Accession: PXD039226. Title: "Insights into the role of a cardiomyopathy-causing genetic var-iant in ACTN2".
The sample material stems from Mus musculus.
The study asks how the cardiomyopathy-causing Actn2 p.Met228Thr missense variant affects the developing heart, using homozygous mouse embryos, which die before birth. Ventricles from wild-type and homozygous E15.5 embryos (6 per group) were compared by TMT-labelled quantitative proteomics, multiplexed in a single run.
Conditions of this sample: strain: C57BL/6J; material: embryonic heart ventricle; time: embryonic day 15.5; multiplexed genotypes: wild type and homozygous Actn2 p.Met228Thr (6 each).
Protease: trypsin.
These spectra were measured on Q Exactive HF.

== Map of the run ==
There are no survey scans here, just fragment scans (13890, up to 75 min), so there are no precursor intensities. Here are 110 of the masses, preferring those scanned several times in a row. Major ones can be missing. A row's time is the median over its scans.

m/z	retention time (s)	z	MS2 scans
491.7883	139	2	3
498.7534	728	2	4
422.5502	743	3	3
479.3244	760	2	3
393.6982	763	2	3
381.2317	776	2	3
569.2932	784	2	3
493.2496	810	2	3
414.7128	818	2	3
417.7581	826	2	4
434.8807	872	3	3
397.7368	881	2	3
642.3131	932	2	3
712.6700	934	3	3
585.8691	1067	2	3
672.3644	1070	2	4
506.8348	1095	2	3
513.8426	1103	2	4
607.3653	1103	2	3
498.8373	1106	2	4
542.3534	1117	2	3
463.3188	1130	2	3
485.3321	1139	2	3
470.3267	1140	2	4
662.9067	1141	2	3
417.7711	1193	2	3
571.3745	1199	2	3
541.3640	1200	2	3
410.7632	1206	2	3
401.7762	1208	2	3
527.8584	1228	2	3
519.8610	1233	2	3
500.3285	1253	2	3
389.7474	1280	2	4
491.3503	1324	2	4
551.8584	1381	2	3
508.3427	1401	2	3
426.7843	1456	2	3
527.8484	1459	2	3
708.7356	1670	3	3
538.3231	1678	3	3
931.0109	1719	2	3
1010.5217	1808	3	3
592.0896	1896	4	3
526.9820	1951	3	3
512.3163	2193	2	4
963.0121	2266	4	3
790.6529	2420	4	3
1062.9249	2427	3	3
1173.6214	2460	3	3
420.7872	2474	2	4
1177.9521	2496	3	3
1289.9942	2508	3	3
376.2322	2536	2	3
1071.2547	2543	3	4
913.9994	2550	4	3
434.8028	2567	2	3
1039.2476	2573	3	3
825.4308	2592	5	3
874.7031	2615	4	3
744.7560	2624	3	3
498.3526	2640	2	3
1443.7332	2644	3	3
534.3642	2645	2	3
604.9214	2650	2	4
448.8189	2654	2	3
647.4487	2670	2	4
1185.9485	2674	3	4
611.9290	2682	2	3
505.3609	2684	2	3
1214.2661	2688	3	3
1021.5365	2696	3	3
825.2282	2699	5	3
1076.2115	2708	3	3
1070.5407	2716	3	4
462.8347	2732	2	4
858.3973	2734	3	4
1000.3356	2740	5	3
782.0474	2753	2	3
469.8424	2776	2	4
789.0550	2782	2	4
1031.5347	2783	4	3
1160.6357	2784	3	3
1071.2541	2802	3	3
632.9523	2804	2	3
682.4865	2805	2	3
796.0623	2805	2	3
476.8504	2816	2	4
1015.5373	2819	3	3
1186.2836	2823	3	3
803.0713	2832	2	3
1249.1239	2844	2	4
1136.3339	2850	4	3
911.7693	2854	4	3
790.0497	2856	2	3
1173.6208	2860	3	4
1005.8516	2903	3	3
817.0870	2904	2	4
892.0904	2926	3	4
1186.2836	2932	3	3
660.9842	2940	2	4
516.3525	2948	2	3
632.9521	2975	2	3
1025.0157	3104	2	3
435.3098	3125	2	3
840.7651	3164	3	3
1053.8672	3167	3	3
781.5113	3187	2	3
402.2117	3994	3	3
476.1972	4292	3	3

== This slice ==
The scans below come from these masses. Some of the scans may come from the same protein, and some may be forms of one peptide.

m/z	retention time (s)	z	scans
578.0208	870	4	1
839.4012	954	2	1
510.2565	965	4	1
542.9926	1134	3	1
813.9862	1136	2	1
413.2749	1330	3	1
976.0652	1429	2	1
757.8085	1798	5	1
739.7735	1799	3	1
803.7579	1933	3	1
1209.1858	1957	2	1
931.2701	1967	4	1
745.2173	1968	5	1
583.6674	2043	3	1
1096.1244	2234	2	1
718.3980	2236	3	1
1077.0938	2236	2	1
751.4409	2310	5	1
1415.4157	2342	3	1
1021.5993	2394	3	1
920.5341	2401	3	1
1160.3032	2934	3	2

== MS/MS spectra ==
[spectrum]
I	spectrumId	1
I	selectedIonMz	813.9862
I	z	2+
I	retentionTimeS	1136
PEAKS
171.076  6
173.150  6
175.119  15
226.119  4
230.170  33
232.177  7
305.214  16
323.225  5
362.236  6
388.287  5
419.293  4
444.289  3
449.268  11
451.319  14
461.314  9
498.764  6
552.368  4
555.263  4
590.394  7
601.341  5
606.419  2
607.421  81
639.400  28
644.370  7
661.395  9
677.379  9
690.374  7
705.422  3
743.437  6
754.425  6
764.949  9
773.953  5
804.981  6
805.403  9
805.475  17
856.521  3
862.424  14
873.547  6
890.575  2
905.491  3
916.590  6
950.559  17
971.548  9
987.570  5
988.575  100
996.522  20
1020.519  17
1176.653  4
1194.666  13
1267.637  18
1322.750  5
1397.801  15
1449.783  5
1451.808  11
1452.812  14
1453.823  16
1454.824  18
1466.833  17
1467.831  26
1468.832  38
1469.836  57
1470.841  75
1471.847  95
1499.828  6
Peak labels: y1+ at 451.319; y2+ at 552.368; y3+ at 639.400; y4+ at 754.425; b1+ at 461.314; b3+ at 661.395; b5+ at 873.547; b6+ at 988.575; b8+ at 1176.653; b3-NH3+ at 644.370; b4-NH3+ at 743.437; b5-NH3+ at 856.521; b6-NH3+ at 971.548; precursor-H2O++ at 804.981; precursor-NH3++ at 805.475; whole tag at 305.214
Top hit: (tmtpro)-RAEVLDSTK(tmtpro) [99%]

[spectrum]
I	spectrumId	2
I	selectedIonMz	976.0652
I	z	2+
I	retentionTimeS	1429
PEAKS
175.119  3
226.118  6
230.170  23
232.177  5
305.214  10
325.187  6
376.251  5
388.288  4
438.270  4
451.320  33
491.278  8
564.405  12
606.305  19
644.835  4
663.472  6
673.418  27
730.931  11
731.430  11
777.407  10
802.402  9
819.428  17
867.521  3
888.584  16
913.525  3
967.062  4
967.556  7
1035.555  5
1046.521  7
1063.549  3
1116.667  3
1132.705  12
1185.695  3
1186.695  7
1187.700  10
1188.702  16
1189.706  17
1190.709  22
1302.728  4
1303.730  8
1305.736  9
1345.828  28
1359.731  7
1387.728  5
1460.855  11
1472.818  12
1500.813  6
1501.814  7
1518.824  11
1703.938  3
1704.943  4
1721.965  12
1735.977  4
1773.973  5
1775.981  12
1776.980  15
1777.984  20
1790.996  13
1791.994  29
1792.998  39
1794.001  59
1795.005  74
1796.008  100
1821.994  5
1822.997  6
Peak labels: y1+ at 451.320; y2+ at 564.405; y3+ at 663.472; y5+ at 888.584; y7+ at 1132.705; y9+ at 1345.828; y9++ at 673.418; y10+ at 1460.855; y10++ at 730.931; b1+ at 376.251; b2+ at 491.278; b3+ at 606.305; b5+ at 819.428; b7+ at 1063.549; b9++ at 644.835; b10+ at 1387.728; b11+ at 1500.813; b5-NH3+ at 802.402; b7-NH3+ at 1046.521; a7+ at 1035.555; a10+ at 1359.731; a11+ at 1472.818; precursor-H2O++ at 967.062; precursor-NH3++ at 967.556; int PQV at 325.187; int PQVI at 438.270; whole tag at 305.214; y10++ isotope at 731.430; b11+ isotope at 1501.814
Top hit: (tmtpro)-ADDGRPFPQVIK(tmtpro) [99%]

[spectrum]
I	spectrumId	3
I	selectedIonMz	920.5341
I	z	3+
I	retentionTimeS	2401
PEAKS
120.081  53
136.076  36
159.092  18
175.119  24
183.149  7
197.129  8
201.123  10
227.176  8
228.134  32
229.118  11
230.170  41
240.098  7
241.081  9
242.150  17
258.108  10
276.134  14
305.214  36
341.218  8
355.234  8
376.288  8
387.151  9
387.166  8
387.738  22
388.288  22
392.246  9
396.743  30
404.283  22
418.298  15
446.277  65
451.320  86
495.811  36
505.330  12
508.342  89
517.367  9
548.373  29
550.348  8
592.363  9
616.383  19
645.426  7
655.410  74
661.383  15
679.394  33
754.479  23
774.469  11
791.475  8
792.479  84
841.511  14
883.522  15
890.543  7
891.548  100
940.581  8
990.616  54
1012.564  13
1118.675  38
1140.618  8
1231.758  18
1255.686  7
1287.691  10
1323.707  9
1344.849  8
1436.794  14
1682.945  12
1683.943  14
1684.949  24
Peak labels: y1+ at 451.320; y2+ at 508.342; y3+ at 655.410; y4+ at 754.479; y5+ at 883.522; y6+ at 1012.564; y7+ at 1140.618; y8+ at 1287.691; b1+ at 392.246; b2+ at 505.330; b3+ at 592.363; b4+ at 679.394; b5+ at 792.479; b6+ at 891.548; b7+ at 990.616; b8+ at 1118.675; b9+ at 1231.758; b10+ at 1344.849; b4-H2O+ at 661.383; b5-H2O+ at 774.469; int LS at 201.123; int LL at 227.176; int VQ at 228.134; int EV at 229.118; int QE-H2O at 240.098; int QL at 242.150; int QE at 258.108; int QF at 276.134; int VQL at 341.218; int QLL at 355.234; int QEE at 387.151; imm(F) at 120.081; whole tag at 305.214
Top hit: (tmtpro)-SLSSLVVQLLQFQEEVFGK(tmtpro) [99%]

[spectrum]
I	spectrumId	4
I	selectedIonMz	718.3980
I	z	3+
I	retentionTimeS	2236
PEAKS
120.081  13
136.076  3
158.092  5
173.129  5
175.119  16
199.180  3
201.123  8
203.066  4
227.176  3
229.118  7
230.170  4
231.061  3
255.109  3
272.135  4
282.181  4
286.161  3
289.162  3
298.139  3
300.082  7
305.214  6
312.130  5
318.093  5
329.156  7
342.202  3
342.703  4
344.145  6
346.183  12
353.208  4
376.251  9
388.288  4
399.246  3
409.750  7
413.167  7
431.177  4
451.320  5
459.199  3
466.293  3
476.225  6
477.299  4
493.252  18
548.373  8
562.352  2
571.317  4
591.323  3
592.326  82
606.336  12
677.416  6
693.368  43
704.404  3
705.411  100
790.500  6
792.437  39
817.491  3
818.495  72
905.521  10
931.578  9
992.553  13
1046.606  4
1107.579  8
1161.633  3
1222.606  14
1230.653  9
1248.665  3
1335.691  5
Peak labels: y1+ at 175.119; y2+ at 289.162; y3+ at 346.183; y4+ at 493.252; y5+ at 606.336; y6+ at 693.368; y7+ at 792.437; y8+ at 905.521; y9+ at 992.553; y10+ at 1107.579; y11+ at 1222.606; y12+ at 1335.691; b1+ at 376.251; b2+ at 477.299; b3+ at 592.326; b4+ at 705.411; b5+ at 818.495; b6+ at 931.578; b7+ at 1046.606; b8+ at 1161.633; b9+ at 1248.665; y1-NH3+ at 158.092; y2-NH3+ at 272.135; y3-NH3+ at 329.156; y4-NH3+ at 476.225; b9-H2O+ at 1230.653; a4+ at 677.416; a5+ at 790.500; int SL-CO at 173.129; int LL-CO at 199.180; int SL at 201.123; int DS at 203.066; int LL at 227.176; int DL at 229.118; int DD at 231.061; int DDS-H2O at 300.082; int DDS at 318.093; int DLL at 342.202; int LDD at 344.145; int LDDS at 431.177; imm(F) at 120.081; whole tag at 305.214
Top hit: (tmtpro)-ATDLLLDDSLVSLFGNR [99%]

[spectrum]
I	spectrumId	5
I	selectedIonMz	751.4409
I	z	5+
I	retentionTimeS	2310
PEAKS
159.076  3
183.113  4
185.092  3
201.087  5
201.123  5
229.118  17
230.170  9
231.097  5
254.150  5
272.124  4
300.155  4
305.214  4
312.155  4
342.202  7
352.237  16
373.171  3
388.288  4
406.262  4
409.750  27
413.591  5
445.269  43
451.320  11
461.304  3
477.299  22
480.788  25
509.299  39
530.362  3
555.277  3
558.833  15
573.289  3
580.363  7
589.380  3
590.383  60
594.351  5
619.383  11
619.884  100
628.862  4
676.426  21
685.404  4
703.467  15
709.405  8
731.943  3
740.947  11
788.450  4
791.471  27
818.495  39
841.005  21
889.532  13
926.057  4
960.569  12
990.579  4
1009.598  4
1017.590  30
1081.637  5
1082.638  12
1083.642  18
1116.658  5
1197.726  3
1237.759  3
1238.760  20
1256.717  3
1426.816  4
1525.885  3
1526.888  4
Peak labels: y1+ at 451.320; y2+ at 580.363; y3+ at 709.405; y5+ at 1238.760; y5++ at 619.884; y5+++ at 413.591; y6++ at 676.426; y7++ at 740.947; y8++ at 791.471; y9++ at 841.005; y11++ at 926.057; y12++ at 990.579; b1+ at 406.262; b2+ at 477.299; b3+ at 590.383; b4+ at 703.467; b5+ at 818.495; b6+ at 889.532; b7+ at 960.569; b8+ at 1017.590; b9+ at 1116.658; y7-H2O++ at 731.943; b11-H2O+ at 1256.717; int AS at 159.076; int SL-H2O at 183.113; int AE at 201.087; int SL at 201.123; int LD at 229.118; int TE at 231.097; int AEA at 272.124; int LDA at 300.155; int LLD at 342.202; int TAEA at 373.171; int PK(tmtpro) at 530.362; int PK(tmtpro)EE at 788.450; whole tag at 305.214
Top hit: (tmtpro)-TALLDAAGVASLLTTAEAVVTEIPK(tmtpro)EEK(tmtpro) [99%]

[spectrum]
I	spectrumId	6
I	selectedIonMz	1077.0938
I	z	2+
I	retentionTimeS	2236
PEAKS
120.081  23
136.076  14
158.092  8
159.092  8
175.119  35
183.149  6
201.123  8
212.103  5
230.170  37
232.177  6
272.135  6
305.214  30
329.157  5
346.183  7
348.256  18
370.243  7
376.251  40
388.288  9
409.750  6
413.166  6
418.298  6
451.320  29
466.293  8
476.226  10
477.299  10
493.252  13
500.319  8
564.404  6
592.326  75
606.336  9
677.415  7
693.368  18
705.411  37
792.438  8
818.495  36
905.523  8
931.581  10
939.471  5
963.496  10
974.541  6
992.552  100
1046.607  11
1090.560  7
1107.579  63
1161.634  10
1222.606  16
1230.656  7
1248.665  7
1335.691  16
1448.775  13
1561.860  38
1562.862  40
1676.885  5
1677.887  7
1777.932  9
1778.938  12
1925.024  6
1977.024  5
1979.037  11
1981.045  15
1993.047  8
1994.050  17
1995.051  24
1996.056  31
Same neutral mass as scan 4, at another charge and at about the same time. The peaks in common include scan 4's y5+, y6+, y7+, y8+, y9+, y10+, y11+ and y12+.
Peak labels: y1+ at 175.119; y3+ at 346.183; y4+ at 493.252; y5+ at 606.336; y6+ at 693.368; y7+ at 792.438; y8+ at 905.523; y9+ at 992.552; y10+ at 1107.579; y11+ at 1222.606; y12+ at 1335.691; y13+ at 1448.775; y14+ at 1561.860; y15+ at 1676.885; y16+ at 1777.932; b1+ at 376.251; b2+ at 477.299; b3+ at 592.326; b4+ at 705.411; b5+ at 818.495; b6+ at 931.581; b7+ at 1046.607; b8+ at 1161.634; b9+ at 1248.665; y1-NH3+ at 158.092; y2-NH3+ at 272.135; y3-NH3+ at 329.157; y4-NH3+ at 476.226; y9-H2O+ at 974.541; y10-NH3+ at 1090.560; b9-H2O+ at 1230.656; a1+ at 348.256; a4+ at 677.415; int SL at 201.123; imm(F) at 120.081; whole tag at 305.214; y14+ isotope at 1562.862; y15+ isotope at 1677.887; y16+ isotope at 1778.938
Top hit: (tmtpro)-ATDLLLDDSLVSLFGNR [99%]

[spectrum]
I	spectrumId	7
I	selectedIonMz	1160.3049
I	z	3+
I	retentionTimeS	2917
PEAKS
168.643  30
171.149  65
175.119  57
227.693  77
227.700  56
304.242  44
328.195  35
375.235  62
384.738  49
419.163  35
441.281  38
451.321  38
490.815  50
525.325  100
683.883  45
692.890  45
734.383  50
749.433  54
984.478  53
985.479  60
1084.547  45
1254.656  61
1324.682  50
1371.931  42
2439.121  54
Peak labels: no ion series assigned
Top hit: unidentified

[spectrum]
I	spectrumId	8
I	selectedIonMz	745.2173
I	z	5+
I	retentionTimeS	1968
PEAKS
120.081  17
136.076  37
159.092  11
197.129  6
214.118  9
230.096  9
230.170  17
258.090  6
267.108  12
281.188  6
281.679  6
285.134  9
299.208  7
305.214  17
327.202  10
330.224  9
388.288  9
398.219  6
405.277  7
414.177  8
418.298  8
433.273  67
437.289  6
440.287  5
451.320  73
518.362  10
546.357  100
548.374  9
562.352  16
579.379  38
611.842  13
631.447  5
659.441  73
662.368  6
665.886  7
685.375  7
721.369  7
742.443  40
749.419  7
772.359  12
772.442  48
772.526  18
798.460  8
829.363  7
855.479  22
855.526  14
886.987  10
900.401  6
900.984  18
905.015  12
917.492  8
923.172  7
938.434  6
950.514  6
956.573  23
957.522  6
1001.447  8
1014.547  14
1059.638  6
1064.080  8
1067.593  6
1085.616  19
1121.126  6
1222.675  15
Peak labels: y1+ at 451.320; y2+ at 579.379; y3+ at 742.443; y4+ at 855.526; y5+ at 956.573; y6+ at 1085.616; y7+ at 1222.675; y7++ at 611.842; y8++ at 685.375; y10++ at 798.460; y13++ at 905.015; b1+ at 433.273; b2+ at 546.357; b3+ at 659.441; b4+ at 772.526; b7+ at 1059.638; b9++ at 665.886; b11++ at 772.442; b13++ at 900.984; b14++ at 957.522; b16++ at 1014.547; b17++ at 1064.080; y2-NH3+ at 562.352; y2-NH3++ at 281.679; a1+ at 405.277; a2+ at 518.362; a3+ at 631.447; int VN at 214.118; int PC(cam)-CO at 230.096; int PC(cam) at 258.090; int HE at 267.108; int FH at 285.134; int IGGV at 327.202; int LFH at 398.219; int FHE at 414.177; imm(F) at 120.081; imm(Y) at 136.076; whole tag at 305.214
Top hit: (tmtpro)-QLLLTADDRVNPC(cam)IGGVILFHETLYQK(tmtpro) [99%]

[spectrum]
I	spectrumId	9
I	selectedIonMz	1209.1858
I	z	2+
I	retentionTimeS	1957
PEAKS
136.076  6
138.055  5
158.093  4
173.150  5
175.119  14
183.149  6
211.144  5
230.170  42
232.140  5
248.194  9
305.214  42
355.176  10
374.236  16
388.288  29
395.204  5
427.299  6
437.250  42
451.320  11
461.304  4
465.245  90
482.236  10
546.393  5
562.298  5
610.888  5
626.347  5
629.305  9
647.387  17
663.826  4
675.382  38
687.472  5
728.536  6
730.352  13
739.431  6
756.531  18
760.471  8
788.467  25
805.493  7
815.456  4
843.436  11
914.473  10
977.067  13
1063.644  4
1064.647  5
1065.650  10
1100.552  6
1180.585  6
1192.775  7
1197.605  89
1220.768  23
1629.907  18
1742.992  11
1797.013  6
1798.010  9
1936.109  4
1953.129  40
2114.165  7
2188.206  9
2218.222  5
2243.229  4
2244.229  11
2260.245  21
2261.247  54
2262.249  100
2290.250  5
Peak labels: y1+ at 175.119; y2+ at 232.140; y3+ at 395.204; y4+ at 482.236; y5+ at 629.305; y6+ at 730.352; y7+ at 843.436; y8+ at 914.473; y9+ at 1100.552; y10+ at 1197.605; y11+ at 1629.907; y11++ at 815.456; y12+ at 1742.992; y14+ at 1953.129; y14++ at 977.067; b1+ at 465.245; b2+ at 562.298; b3+ at 675.382; b4+ at 788.467; b5+ at 1220.768; y1-NH3+ at 158.093; y10-NH3+ at 1180.585; a1+ at 437.250; a3+ at 647.387; a4+ at 760.471; a5+ at 1192.775; int PL-CO at 183.149; int PL at 211.144; int PWA at 355.176; int LK(tmtpro) at 546.393; int PLLK(tmtpro) at 756.531; imm(Y) at 136.076; whole tag at 305.214
Top hit: (tmtpro)-C(cam)PLLK(tmtpro)PWALTFSYGR [99%]

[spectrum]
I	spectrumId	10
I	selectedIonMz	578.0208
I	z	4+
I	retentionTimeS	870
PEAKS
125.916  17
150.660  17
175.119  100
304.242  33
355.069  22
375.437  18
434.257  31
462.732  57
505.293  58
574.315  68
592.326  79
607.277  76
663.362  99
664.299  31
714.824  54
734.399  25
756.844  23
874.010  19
Peak labels: y1+ at 175.119; y7++ at 462.732; y10++ at 607.277; y11++ at 664.299; y12++ at 714.824; b1+ at 434.257; b2+ at 505.293; b3+ at 592.326; b4+ at 663.362; b5+ at 734.399; b3-H2O+ at 574.315
Top hit: (tmtpro)-EASAAM(ox)TNSSDRPC(cam)QAHR [99%]

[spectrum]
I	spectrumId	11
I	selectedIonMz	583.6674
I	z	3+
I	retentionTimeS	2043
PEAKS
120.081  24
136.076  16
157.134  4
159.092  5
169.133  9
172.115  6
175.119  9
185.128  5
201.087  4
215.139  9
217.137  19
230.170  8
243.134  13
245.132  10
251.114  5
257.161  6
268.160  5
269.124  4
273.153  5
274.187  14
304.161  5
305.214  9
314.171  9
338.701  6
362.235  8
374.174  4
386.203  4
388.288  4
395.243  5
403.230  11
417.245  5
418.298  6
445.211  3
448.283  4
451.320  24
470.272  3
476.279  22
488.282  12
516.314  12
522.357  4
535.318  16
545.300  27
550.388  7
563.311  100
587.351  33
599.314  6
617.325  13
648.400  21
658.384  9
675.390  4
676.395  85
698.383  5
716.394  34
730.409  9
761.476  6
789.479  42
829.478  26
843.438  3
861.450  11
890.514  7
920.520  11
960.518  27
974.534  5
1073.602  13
Peak labels: y2+ at 274.187; y3+ at 403.230; y4+ at 516.314; y5+ at 587.351; y6+ at 716.394; y7+ at 829.478; y8+ at 960.518; y9+ at 1073.602; b1+ at 362.235; b2+ at 476.279; b3+ at 563.311; b4+ at 676.395; b5+ at 789.479; b6+ at 920.520; y2-NH3+ at 257.161; y3-NH3+ at 386.203; y6-H2O+ at 698.383; b3-H2O+ at 545.300; b4-H2O+ at 658.384; a2+ at 448.283; a3+ at 535.318; a4+ at 648.400; int AL-CO at 157.134; int AL at 185.128; int EA at 201.087; int LE-CO at 215.139; int IM-CO at 217.137; int LE at 243.134; int IM at 245.132; int LEA at 314.171; int MLE at 374.174; int MLEA at 445.211; int ALER at 470.272; whole tag at 305.214
Top hit: (tmtpro)-GNSIIMLEALERV [99%]

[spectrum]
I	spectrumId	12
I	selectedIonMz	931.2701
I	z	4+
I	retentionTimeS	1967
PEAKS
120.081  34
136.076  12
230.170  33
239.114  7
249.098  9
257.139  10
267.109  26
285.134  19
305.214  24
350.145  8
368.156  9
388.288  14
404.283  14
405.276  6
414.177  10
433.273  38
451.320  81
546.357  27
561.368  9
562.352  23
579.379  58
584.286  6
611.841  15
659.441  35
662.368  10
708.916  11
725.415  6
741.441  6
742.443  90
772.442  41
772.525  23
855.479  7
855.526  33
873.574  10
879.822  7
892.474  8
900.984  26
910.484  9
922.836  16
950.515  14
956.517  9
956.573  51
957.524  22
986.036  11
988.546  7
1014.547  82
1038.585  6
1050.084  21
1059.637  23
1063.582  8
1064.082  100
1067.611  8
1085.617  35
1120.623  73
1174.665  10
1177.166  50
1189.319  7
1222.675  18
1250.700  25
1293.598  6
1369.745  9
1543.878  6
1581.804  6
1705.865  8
The same neutral mass as scan 8, in a different charge state and at about the same time. Shared peaks include scan 8's y1+, y2+, y3+, y4+, y5+, y6+, y7+ and y7++.
Peak labels: y1+ at 451.320; y2+ at 579.379; y3+ at 742.443; y4+ at 855.526; y5+ at 956.573; y6+ at 1085.617; y7+ at 1222.675; y7++ at 611.841; y8+ at 1369.745; b1+ at 433.273; b2+ at 546.357; b3+ at 659.441; b4+ at 772.525; b5+ at 873.574; b7+ at 1059.637; b8+ at 1174.665; b11+ at 1543.878; b11++ at 772.442; b13++ at 900.984; b14++ at 957.524; b15++ at 986.036; b16++ at 1014.547; b17++ at 1064.082; b18++ at 1120.623; b19++ at 1177.166; b20++ at 1250.700; b21+++ at 879.822; b22+++ at 922.836; b23+++ at 956.517; y2-H2O+ at 561.368; y2-NH3+ at 562.352; y3-NH3+ at 725.415; y6-H2O+ at 1067.611; b13-NH3++ at 892.474; a1+ at 405.276; int HE-CO at 239.114; int HE-H2O at 249.098; int FH-CO at 257.139; int HE at 267.109; int FH at 285.134; int HET-H2O at 350.145; int HET at 368.156; int FHE at 414.177; int PC(cam)IGGV at 584.286; imm(F) at 120.081; imm(Y) at 136.076; whole tag at 305.214
Top hit: (tmtpro)-QLLLTADDRVNPC(cam)IGGVILFHETLYQK(tmtpro) [99%]

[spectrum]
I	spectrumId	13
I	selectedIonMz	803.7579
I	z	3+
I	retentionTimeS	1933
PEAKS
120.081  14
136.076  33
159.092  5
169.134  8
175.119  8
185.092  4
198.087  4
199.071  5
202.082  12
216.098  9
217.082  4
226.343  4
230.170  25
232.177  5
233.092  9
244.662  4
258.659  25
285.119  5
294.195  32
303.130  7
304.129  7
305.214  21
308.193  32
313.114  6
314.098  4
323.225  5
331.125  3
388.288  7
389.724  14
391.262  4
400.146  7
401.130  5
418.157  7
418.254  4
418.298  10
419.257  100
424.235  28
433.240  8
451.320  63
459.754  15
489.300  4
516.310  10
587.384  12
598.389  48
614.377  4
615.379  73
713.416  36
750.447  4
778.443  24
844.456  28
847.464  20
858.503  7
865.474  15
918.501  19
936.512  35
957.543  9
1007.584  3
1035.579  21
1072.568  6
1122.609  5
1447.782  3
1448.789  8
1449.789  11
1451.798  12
Peak labels: y1+ at 451.320; y2+ at 598.389; y3+ at 713.416; y4+ at 844.456; y5+ at 957.543; y6+ at 1072.568; b1+ at 419.257; b2+ at 516.310; b3+ at 615.379; b4+ at 778.443; b5+ at 865.474; b6+ at 936.512; b7+ at 1035.579; b8+ at 1122.609; b5-H2O+ at 847.464; b6-H2O+ at 918.501; a1+ at 391.262; a3+ at 587.384; a4+ at 750.447; a7+ at 1007.584; int NT-H2O at 198.087; int TD-H2O at 199.071; int SN at 202.082; int NT at 216.098; int TD at 217.082; int SNT-H2O at 285.119; int SNT at 303.130; int NTD-H2O at 313.114; int NTD at 331.125; int SNTD at 418.157; imm(F) at 120.081; imm(Y) at 136.076; whole tag at 305.214
Top hit: (tmtpro)-NPVYSAVSNTDLMDFK(tmtpro) [99%]

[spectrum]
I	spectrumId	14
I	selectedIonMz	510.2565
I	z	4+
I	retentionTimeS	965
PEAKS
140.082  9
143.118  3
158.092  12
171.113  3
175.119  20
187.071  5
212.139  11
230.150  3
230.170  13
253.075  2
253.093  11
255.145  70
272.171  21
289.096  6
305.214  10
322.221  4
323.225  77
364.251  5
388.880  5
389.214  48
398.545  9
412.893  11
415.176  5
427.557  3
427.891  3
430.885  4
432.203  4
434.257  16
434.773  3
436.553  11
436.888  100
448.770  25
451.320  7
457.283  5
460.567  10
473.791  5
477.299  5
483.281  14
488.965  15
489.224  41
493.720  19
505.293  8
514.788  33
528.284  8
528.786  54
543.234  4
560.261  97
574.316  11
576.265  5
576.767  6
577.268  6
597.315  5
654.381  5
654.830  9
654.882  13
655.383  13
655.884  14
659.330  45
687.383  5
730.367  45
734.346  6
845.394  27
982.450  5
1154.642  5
Peak labels: no ion series assigned
Top hit: unknown

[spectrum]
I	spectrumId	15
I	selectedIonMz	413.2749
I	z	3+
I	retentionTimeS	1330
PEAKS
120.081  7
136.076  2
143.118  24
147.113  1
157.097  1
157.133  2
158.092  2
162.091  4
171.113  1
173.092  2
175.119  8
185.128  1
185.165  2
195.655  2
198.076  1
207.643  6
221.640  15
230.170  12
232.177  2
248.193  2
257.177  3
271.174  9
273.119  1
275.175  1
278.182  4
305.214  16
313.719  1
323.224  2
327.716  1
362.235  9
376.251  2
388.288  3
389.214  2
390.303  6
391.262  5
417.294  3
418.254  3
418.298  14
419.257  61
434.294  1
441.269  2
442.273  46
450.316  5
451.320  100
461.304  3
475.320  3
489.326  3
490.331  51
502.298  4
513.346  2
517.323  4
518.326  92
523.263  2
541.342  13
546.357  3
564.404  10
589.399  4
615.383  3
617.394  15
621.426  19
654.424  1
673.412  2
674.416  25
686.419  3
Peak labels: y1+ at 451.320; y2+ at 564.404; y3+ at 621.426; b1+ at 362.235; b2+ at 419.257; b3+ at 518.326; b4+ at 617.394; b5+ at 674.416; y1-NH3+ at 434.294; a2+ at 391.262; a3+ at 490.331; a4+ at 589.399; int GI-CO at 143.118; int GV at 157.097; int GI at 171.113; whole tag at 305.214
Top hit: (tmtpro)-GGVVGIK(tmtpro) [98%]

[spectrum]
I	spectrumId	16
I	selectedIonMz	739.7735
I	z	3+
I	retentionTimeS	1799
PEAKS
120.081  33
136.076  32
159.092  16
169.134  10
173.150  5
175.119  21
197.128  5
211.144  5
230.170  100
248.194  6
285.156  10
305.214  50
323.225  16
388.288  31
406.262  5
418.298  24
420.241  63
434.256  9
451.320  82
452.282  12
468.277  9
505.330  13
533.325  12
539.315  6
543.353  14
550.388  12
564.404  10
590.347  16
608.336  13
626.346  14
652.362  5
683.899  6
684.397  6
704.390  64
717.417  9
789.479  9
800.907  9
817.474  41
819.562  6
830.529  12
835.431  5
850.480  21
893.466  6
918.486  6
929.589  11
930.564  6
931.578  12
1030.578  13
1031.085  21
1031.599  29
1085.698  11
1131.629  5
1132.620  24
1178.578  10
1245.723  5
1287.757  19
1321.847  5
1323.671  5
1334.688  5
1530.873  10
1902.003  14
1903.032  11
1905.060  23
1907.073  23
Peak labels: y1+ at 451.320; y4+ at 1085.698; y4++ at 543.353; y6+ at 1287.757; b1+ at 420.241; b2+ at 533.325; b3+ at 590.347; b4+ at 704.390; b5+ at 817.474; b6+ at 930.564; b8+ at 1132.620; b10+ at 1334.688; a2+ at 505.330; a5+ at 789.479; int IGN at 285.156; whole tag at 305.214
Top hit: (tmtpro)-DIGNIISDAMK(tmtpro)K(tmtpro) [99%]

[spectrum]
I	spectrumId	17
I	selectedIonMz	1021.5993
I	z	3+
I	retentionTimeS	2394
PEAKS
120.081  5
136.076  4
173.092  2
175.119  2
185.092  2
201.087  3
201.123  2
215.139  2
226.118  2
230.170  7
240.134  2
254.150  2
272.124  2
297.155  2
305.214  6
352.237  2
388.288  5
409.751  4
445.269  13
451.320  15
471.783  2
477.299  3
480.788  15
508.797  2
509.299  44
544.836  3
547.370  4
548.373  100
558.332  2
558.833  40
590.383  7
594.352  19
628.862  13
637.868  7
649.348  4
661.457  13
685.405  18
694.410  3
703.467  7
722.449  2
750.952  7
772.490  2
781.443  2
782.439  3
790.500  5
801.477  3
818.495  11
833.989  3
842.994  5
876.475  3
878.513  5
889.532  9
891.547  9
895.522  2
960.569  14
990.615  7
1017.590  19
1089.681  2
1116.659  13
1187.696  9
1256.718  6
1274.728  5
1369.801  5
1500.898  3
Relative to scan 5, the neutral mass is about 690.39 Da lighter. The peaks in common include scan 5's b3+, b4+, b5+, b6+, b7+, b8+, b9+ and y1+. Shifted by that mass: scan 5's y5+ to 548.373 (y2+ here).
Peak labels: y1+ at 451.320; y2+ at 548.373; y3+ at 661.457; y4+ at 790.500; y5+ at 891.547; y6+ at 990.615; y7+ at 1089.681; b2+ at 477.299; b3+ at 590.383; b4+ at 703.467; b5+ at 818.495; b6+ at 889.532; b7+ at 960.569; b8+ at 1017.590; b9+ at 1116.659; b10+ at 1187.696; b11+ at 1274.728; b13+ at 1500.898; y4-H2O+ at 772.490; b11-H2O+ at 1256.718; b12-H2O+ at 1369.801; int TA at 173.092; int AE at 201.087; int SL at 201.123; int LT at 215.139; int AEA at 272.124; whole tag at 305.214
Top hit: (tmtpro)-TALLDAAGVASLLTTAEAVVTEIPK(tmtpro) [99%]

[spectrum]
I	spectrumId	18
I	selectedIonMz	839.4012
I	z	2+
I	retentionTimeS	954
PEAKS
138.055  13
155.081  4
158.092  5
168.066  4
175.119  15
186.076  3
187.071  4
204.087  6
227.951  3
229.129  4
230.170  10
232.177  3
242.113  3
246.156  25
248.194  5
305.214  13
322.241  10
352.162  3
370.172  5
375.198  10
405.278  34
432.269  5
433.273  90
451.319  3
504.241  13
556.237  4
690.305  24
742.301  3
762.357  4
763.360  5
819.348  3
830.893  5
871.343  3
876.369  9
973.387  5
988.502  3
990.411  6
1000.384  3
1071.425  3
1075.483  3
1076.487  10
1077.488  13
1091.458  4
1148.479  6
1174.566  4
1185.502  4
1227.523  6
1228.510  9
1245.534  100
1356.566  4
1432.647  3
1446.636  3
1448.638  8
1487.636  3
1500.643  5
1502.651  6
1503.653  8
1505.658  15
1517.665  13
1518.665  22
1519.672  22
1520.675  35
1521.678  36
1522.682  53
Peak labels: y1+ at 175.119; y2+ at 246.156; y3+ at 375.198; y4+ at 504.241; y6+ at 690.305; y7+ at 819.348; y8+ at 876.369; y9+ at 990.411; y10+ at 1091.458; y11+ at 1148.479; y12+ at 1245.534; b1+ at 433.273; b7+ at 988.502; b9+ at 1174.566; b11+ at 1432.647; y1-NH3+ at 158.092; y2-NH3+ at 229.129; y9-NH3+ at 973.387; y12-H2O+ at 1227.523; y12-NH3+ at 1228.510; a1+ at 405.278; precursor-NH3++ at 830.893; int PG at 155.081; int GE at 187.071; int PGTN at 370.172; int PGTNGE at 556.237; whole tag at 305.214
Top hit: (tmtpro)-QPGTNGEGEEEAR [99%]

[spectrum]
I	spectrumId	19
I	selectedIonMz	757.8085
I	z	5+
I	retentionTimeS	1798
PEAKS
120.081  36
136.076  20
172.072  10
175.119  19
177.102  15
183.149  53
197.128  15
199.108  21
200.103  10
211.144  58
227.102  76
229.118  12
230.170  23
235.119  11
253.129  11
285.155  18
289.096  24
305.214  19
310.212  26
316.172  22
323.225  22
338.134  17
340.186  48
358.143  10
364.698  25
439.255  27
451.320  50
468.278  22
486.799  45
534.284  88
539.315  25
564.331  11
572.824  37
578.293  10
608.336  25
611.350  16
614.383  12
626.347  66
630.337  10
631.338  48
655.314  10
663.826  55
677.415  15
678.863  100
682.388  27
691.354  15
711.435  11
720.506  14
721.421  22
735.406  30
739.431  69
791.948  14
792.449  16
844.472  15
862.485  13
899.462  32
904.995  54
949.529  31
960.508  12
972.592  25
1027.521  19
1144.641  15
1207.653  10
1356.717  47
Peak labels: y1+ at 175.119; y3+ at 720.506; y5+ at 972.592; y5++ at 486.799; y7+ at 1144.641; y7++ at 572.824; y8++ at 630.337; y9+ at 1356.717; y9++ at 678.863; y10++ at 735.406; y11++ at 791.948; y13++ at 904.995; b1+ at 468.278; b2+ at 539.315; b3+ at 626.347; b4+ at 739.431; b5+ at 899.462; b6+ at 1027.521; y14-H2O++ at 960.508; b3-H2O+ at 608.336; b4-H2O+ at 721.421; a4+ at 711.435; int NG at 172.072; int PI-CO at 183.149; int VP at 197.128; int EP-CO at 199.108; int PI at 211.144; int EP at 227.102; int VE at 229.118; int NGI at 285.155; int C(cam)Q at 289.096; int IVP at 310.212; int PEI at 340.186; int PIVE at 439.255; imm(Y) at 136.076; whole tag at 305.214; y11++ isotope at 792.449
Top hit: (tmtpro)-YASIC(cam)QQNGIVPIVEPEILPDGDHDLK(tmtpro)R [99%]

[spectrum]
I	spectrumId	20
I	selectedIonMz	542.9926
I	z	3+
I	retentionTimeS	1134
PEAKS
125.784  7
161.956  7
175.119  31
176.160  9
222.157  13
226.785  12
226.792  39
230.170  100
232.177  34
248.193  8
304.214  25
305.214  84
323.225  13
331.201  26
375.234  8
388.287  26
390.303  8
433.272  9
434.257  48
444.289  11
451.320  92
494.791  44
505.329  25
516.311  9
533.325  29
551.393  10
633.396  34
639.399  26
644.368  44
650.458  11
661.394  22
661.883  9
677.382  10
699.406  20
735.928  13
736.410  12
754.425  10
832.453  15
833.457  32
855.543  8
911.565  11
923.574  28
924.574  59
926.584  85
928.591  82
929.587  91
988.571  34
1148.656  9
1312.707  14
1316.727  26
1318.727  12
The same neutral mass as scan 1, in a different charge state and at about the same time. Recurring here: scan 1's b3+, b6+, y1+, y3+ and y4+.
Peak labels: y1+ at 451.320; y3+ at 639.399; y4+ at 754.425; y5++ at 434.257; b3+ at 661.394; b3++ at 331.201; b6+ at 988.571; b6++ at 494.791; y4-H2O+ at 736.410; y8-H2O+ at 1148.656; b3-NH3+ at 644.368; b5-H2O+ at 855.543; a3+ at 633.396; whole tag at 305.214
Top hit: (tmtpro)-RAEVLDSTK(tmtpro) [99%]

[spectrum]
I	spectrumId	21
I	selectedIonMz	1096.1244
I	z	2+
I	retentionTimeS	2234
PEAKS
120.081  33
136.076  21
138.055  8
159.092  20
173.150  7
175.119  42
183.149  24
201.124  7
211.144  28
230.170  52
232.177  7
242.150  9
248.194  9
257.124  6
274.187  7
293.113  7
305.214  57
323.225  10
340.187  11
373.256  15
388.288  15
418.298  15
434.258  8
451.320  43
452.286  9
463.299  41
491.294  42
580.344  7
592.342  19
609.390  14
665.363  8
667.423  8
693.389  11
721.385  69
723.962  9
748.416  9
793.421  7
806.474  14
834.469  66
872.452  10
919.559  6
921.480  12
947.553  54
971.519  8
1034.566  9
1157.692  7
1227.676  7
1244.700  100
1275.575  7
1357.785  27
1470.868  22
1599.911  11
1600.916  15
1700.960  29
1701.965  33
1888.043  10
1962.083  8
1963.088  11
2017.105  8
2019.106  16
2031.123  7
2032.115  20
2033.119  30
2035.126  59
Peak labels: y1+ at 175.119; y2+ at 274.187; y3+ at 373.256; y5+ at 665.363; y6+ at 793.421; y7+ at 921.480; y8+ at 1034.566; y10+ at 1244.700; y11+ at 1357.785; y12+ at 1470.868; y13+ at 1599.911; y14+ at 1700.960; b1+ at 491.294; b2+ at 592.342; b3+ at 721.385; b4+ at 834.469; b5+ at 947.553; b7+ at 1157.692; y10-NH3+ at 1227.676; a1+ at 463.299; a3+ at 693.389; a4+ at 806.474; a5+ at 919.559; int LP-CO at 183.149; int LP at 211.144; int IQ at 242.150; int QQ at 257.124; int YE at 293.113; int PLIQ at 452.286; int PLIQQ at 580.344; imm(Y) at 136.076; imm(W) at 159.092; whole tag at 305.214; y13+ isotope at 1600.916; y14+ isotope at 1701.965
Top hit: (tmtpro)-WTELLPLIQQYEVVR [99%]

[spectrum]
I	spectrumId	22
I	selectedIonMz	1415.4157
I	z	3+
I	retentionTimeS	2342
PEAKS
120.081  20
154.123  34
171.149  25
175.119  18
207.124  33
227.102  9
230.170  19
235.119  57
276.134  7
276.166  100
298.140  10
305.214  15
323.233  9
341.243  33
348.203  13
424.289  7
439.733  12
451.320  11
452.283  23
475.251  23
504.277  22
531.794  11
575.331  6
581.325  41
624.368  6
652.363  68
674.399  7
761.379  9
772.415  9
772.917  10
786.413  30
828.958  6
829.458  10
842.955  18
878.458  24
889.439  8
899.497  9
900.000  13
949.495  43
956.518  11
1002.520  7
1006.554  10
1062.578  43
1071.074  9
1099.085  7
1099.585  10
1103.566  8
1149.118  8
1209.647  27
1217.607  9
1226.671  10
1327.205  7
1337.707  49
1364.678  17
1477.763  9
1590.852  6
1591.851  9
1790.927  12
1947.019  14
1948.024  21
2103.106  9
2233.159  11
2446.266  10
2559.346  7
Peak labels: y1+ at 175.119; y2+ at 276.166; y4+ at 504.277; y7+ at 761.379; y8+ at 889.439; y9+ at 1002.520; y10+ at 1103.566; y11+ at 1217.607; y12+ at 1364.678; y13+ at 1477.763; y14+ at 1590.852; y16+ at 1790.927; y18+ at 1947.019; y20+ at 2103.106; y23+ at 2446.266; y24+ at 2559.346; b1+ at 452.283; b2+ at 581.325; b3+ at 652.363; b5+ at 878.458; b6+ at 949.495; b7+ at 1062.578; b8+ at 1209.647; b9+ at 1337.707; b11++ at 786.413; b12++ at 842.955; b13++ at 899.497; b16++ at 1071.074; b17++ at 1099.585; b18++ at 1149.118; b22++ at 1327.205; a1+ at 424.289; a3+ at 624.368; int PH-CO at 207.124; int PE at 227.102; int PH at 235.119; int FQ at 276.134; int EAP at 298.140; int PHL at 348.203; imm(F) at 120.081; whole tag at 305.214; b13++ isotope at 900.000; y14+ isotope at 1591.851; y18+ isotope at 1948.024
Top hit: (tmtpro)-FEAPEALFQPHLIN(deam)VEGVGVAELLFNTIQAADIDTR selected as M+1 [50%]; alternatively (tmtpro)-FEAPEALFQPHLINVEGVGVAELLFNTIQAADIDTR selected as M+2 [40%]

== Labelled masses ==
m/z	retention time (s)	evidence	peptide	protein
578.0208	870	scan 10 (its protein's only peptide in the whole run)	(tmtpro)-EASAAM(ox)TNSSDRPC(cam)QAHR	Spats2 (rests on one peptide)
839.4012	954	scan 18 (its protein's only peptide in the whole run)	(tmtpro)-QPGTNGEGEEEAR	Ankfy1 (rests on one peptide)
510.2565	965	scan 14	unknown	-
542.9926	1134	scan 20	(tmtpro)-RAEVLDSTK(tmtpro)	Uqcrfs1
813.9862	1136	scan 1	(tmtpro)-RAEVLDSTK(tmtpro)	Uqcrfs1
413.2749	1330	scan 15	(tmtpro)-GGVVGIK(tmtpro)	Aldoa
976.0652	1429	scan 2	(tmtpro)-ADDGRPFPQVIK(tmtpro)	Aldoa
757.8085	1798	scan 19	(tmtpro)-YASIC(cam)QQNGIVPIVEPEILPDGDHDLK(tmtpro)R	Aldoa (or a close relative)
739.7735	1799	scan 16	(tmtpro)-DIGNIISDAMK(tmtpro)K(tmtpro)	Hspd1
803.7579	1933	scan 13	(tmtpro)-NPVYSAVSNTDLMDFK(tmtpro)	Nppa
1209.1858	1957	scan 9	(tmtpro)-C(cam)PLLK(tmtpro)PWALTFSYGR	Aldoa
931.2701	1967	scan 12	(tmtpro)-QLLLTADDRVNPC(cam)IGGVILFHETLYQK(tmtpro)	Aldoa
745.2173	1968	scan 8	(tmtpro)-QLLLTADDRVNPC(cam)IGGVILFHETLYQK(tmtpro)	Aldoa
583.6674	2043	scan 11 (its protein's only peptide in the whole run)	(tmtpro)-GNSIIMLEALERV	Snrpg (rests on one peptide)
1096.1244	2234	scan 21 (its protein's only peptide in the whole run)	(tmtpro)-WTELLPLIQQYEVVR	Rnh1 (rests on one peptide)
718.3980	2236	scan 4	(tmtpro)-ATDLLLDDSLVSLFGNR	Prdx5
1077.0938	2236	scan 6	(tmtpro)-ATDLLLDDSLVSLFGNR	Prdx5
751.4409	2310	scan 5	(tmtpro)-TALLDAAGVASLLTTAEAVVTEIPK(tmtpro)EEK(tmtpro)	Hspd1
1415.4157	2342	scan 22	(tmtpro)-FEAPEALFQPHLIN(deam)VEGVGVAELLFNTIQAADIDTR selected as M+1 (uncertain)	Actr2
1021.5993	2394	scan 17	(tmtpro)-TALLDAAGVASLLTTAEAVVTEIPK(tmtpro)	Hspd1
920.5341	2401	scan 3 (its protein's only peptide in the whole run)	(tmtpro)-SLSSLVVQLLQFQEEVFGK(tmtpro)	Smarcc2 (rests on one peptide)
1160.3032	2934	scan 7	unknown	-

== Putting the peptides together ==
- Scans 2, 8, 9, 12, 15 and 19: 5 peptides of Fructose-bisphosphate aldolase A (Aldoa, P05064). These scans cover residues 61-99, 102-108, 174-201 and 290-304 of its 364 residues. 1 of the peptides could also come from a close relative.
- Scans 5, 16 and 17: 3 peptides of 60 kDa heat shock protein, mitochondrial (Hspd1, P63038). These scans cover residues 181-192 and 527-554 of its 573 residues.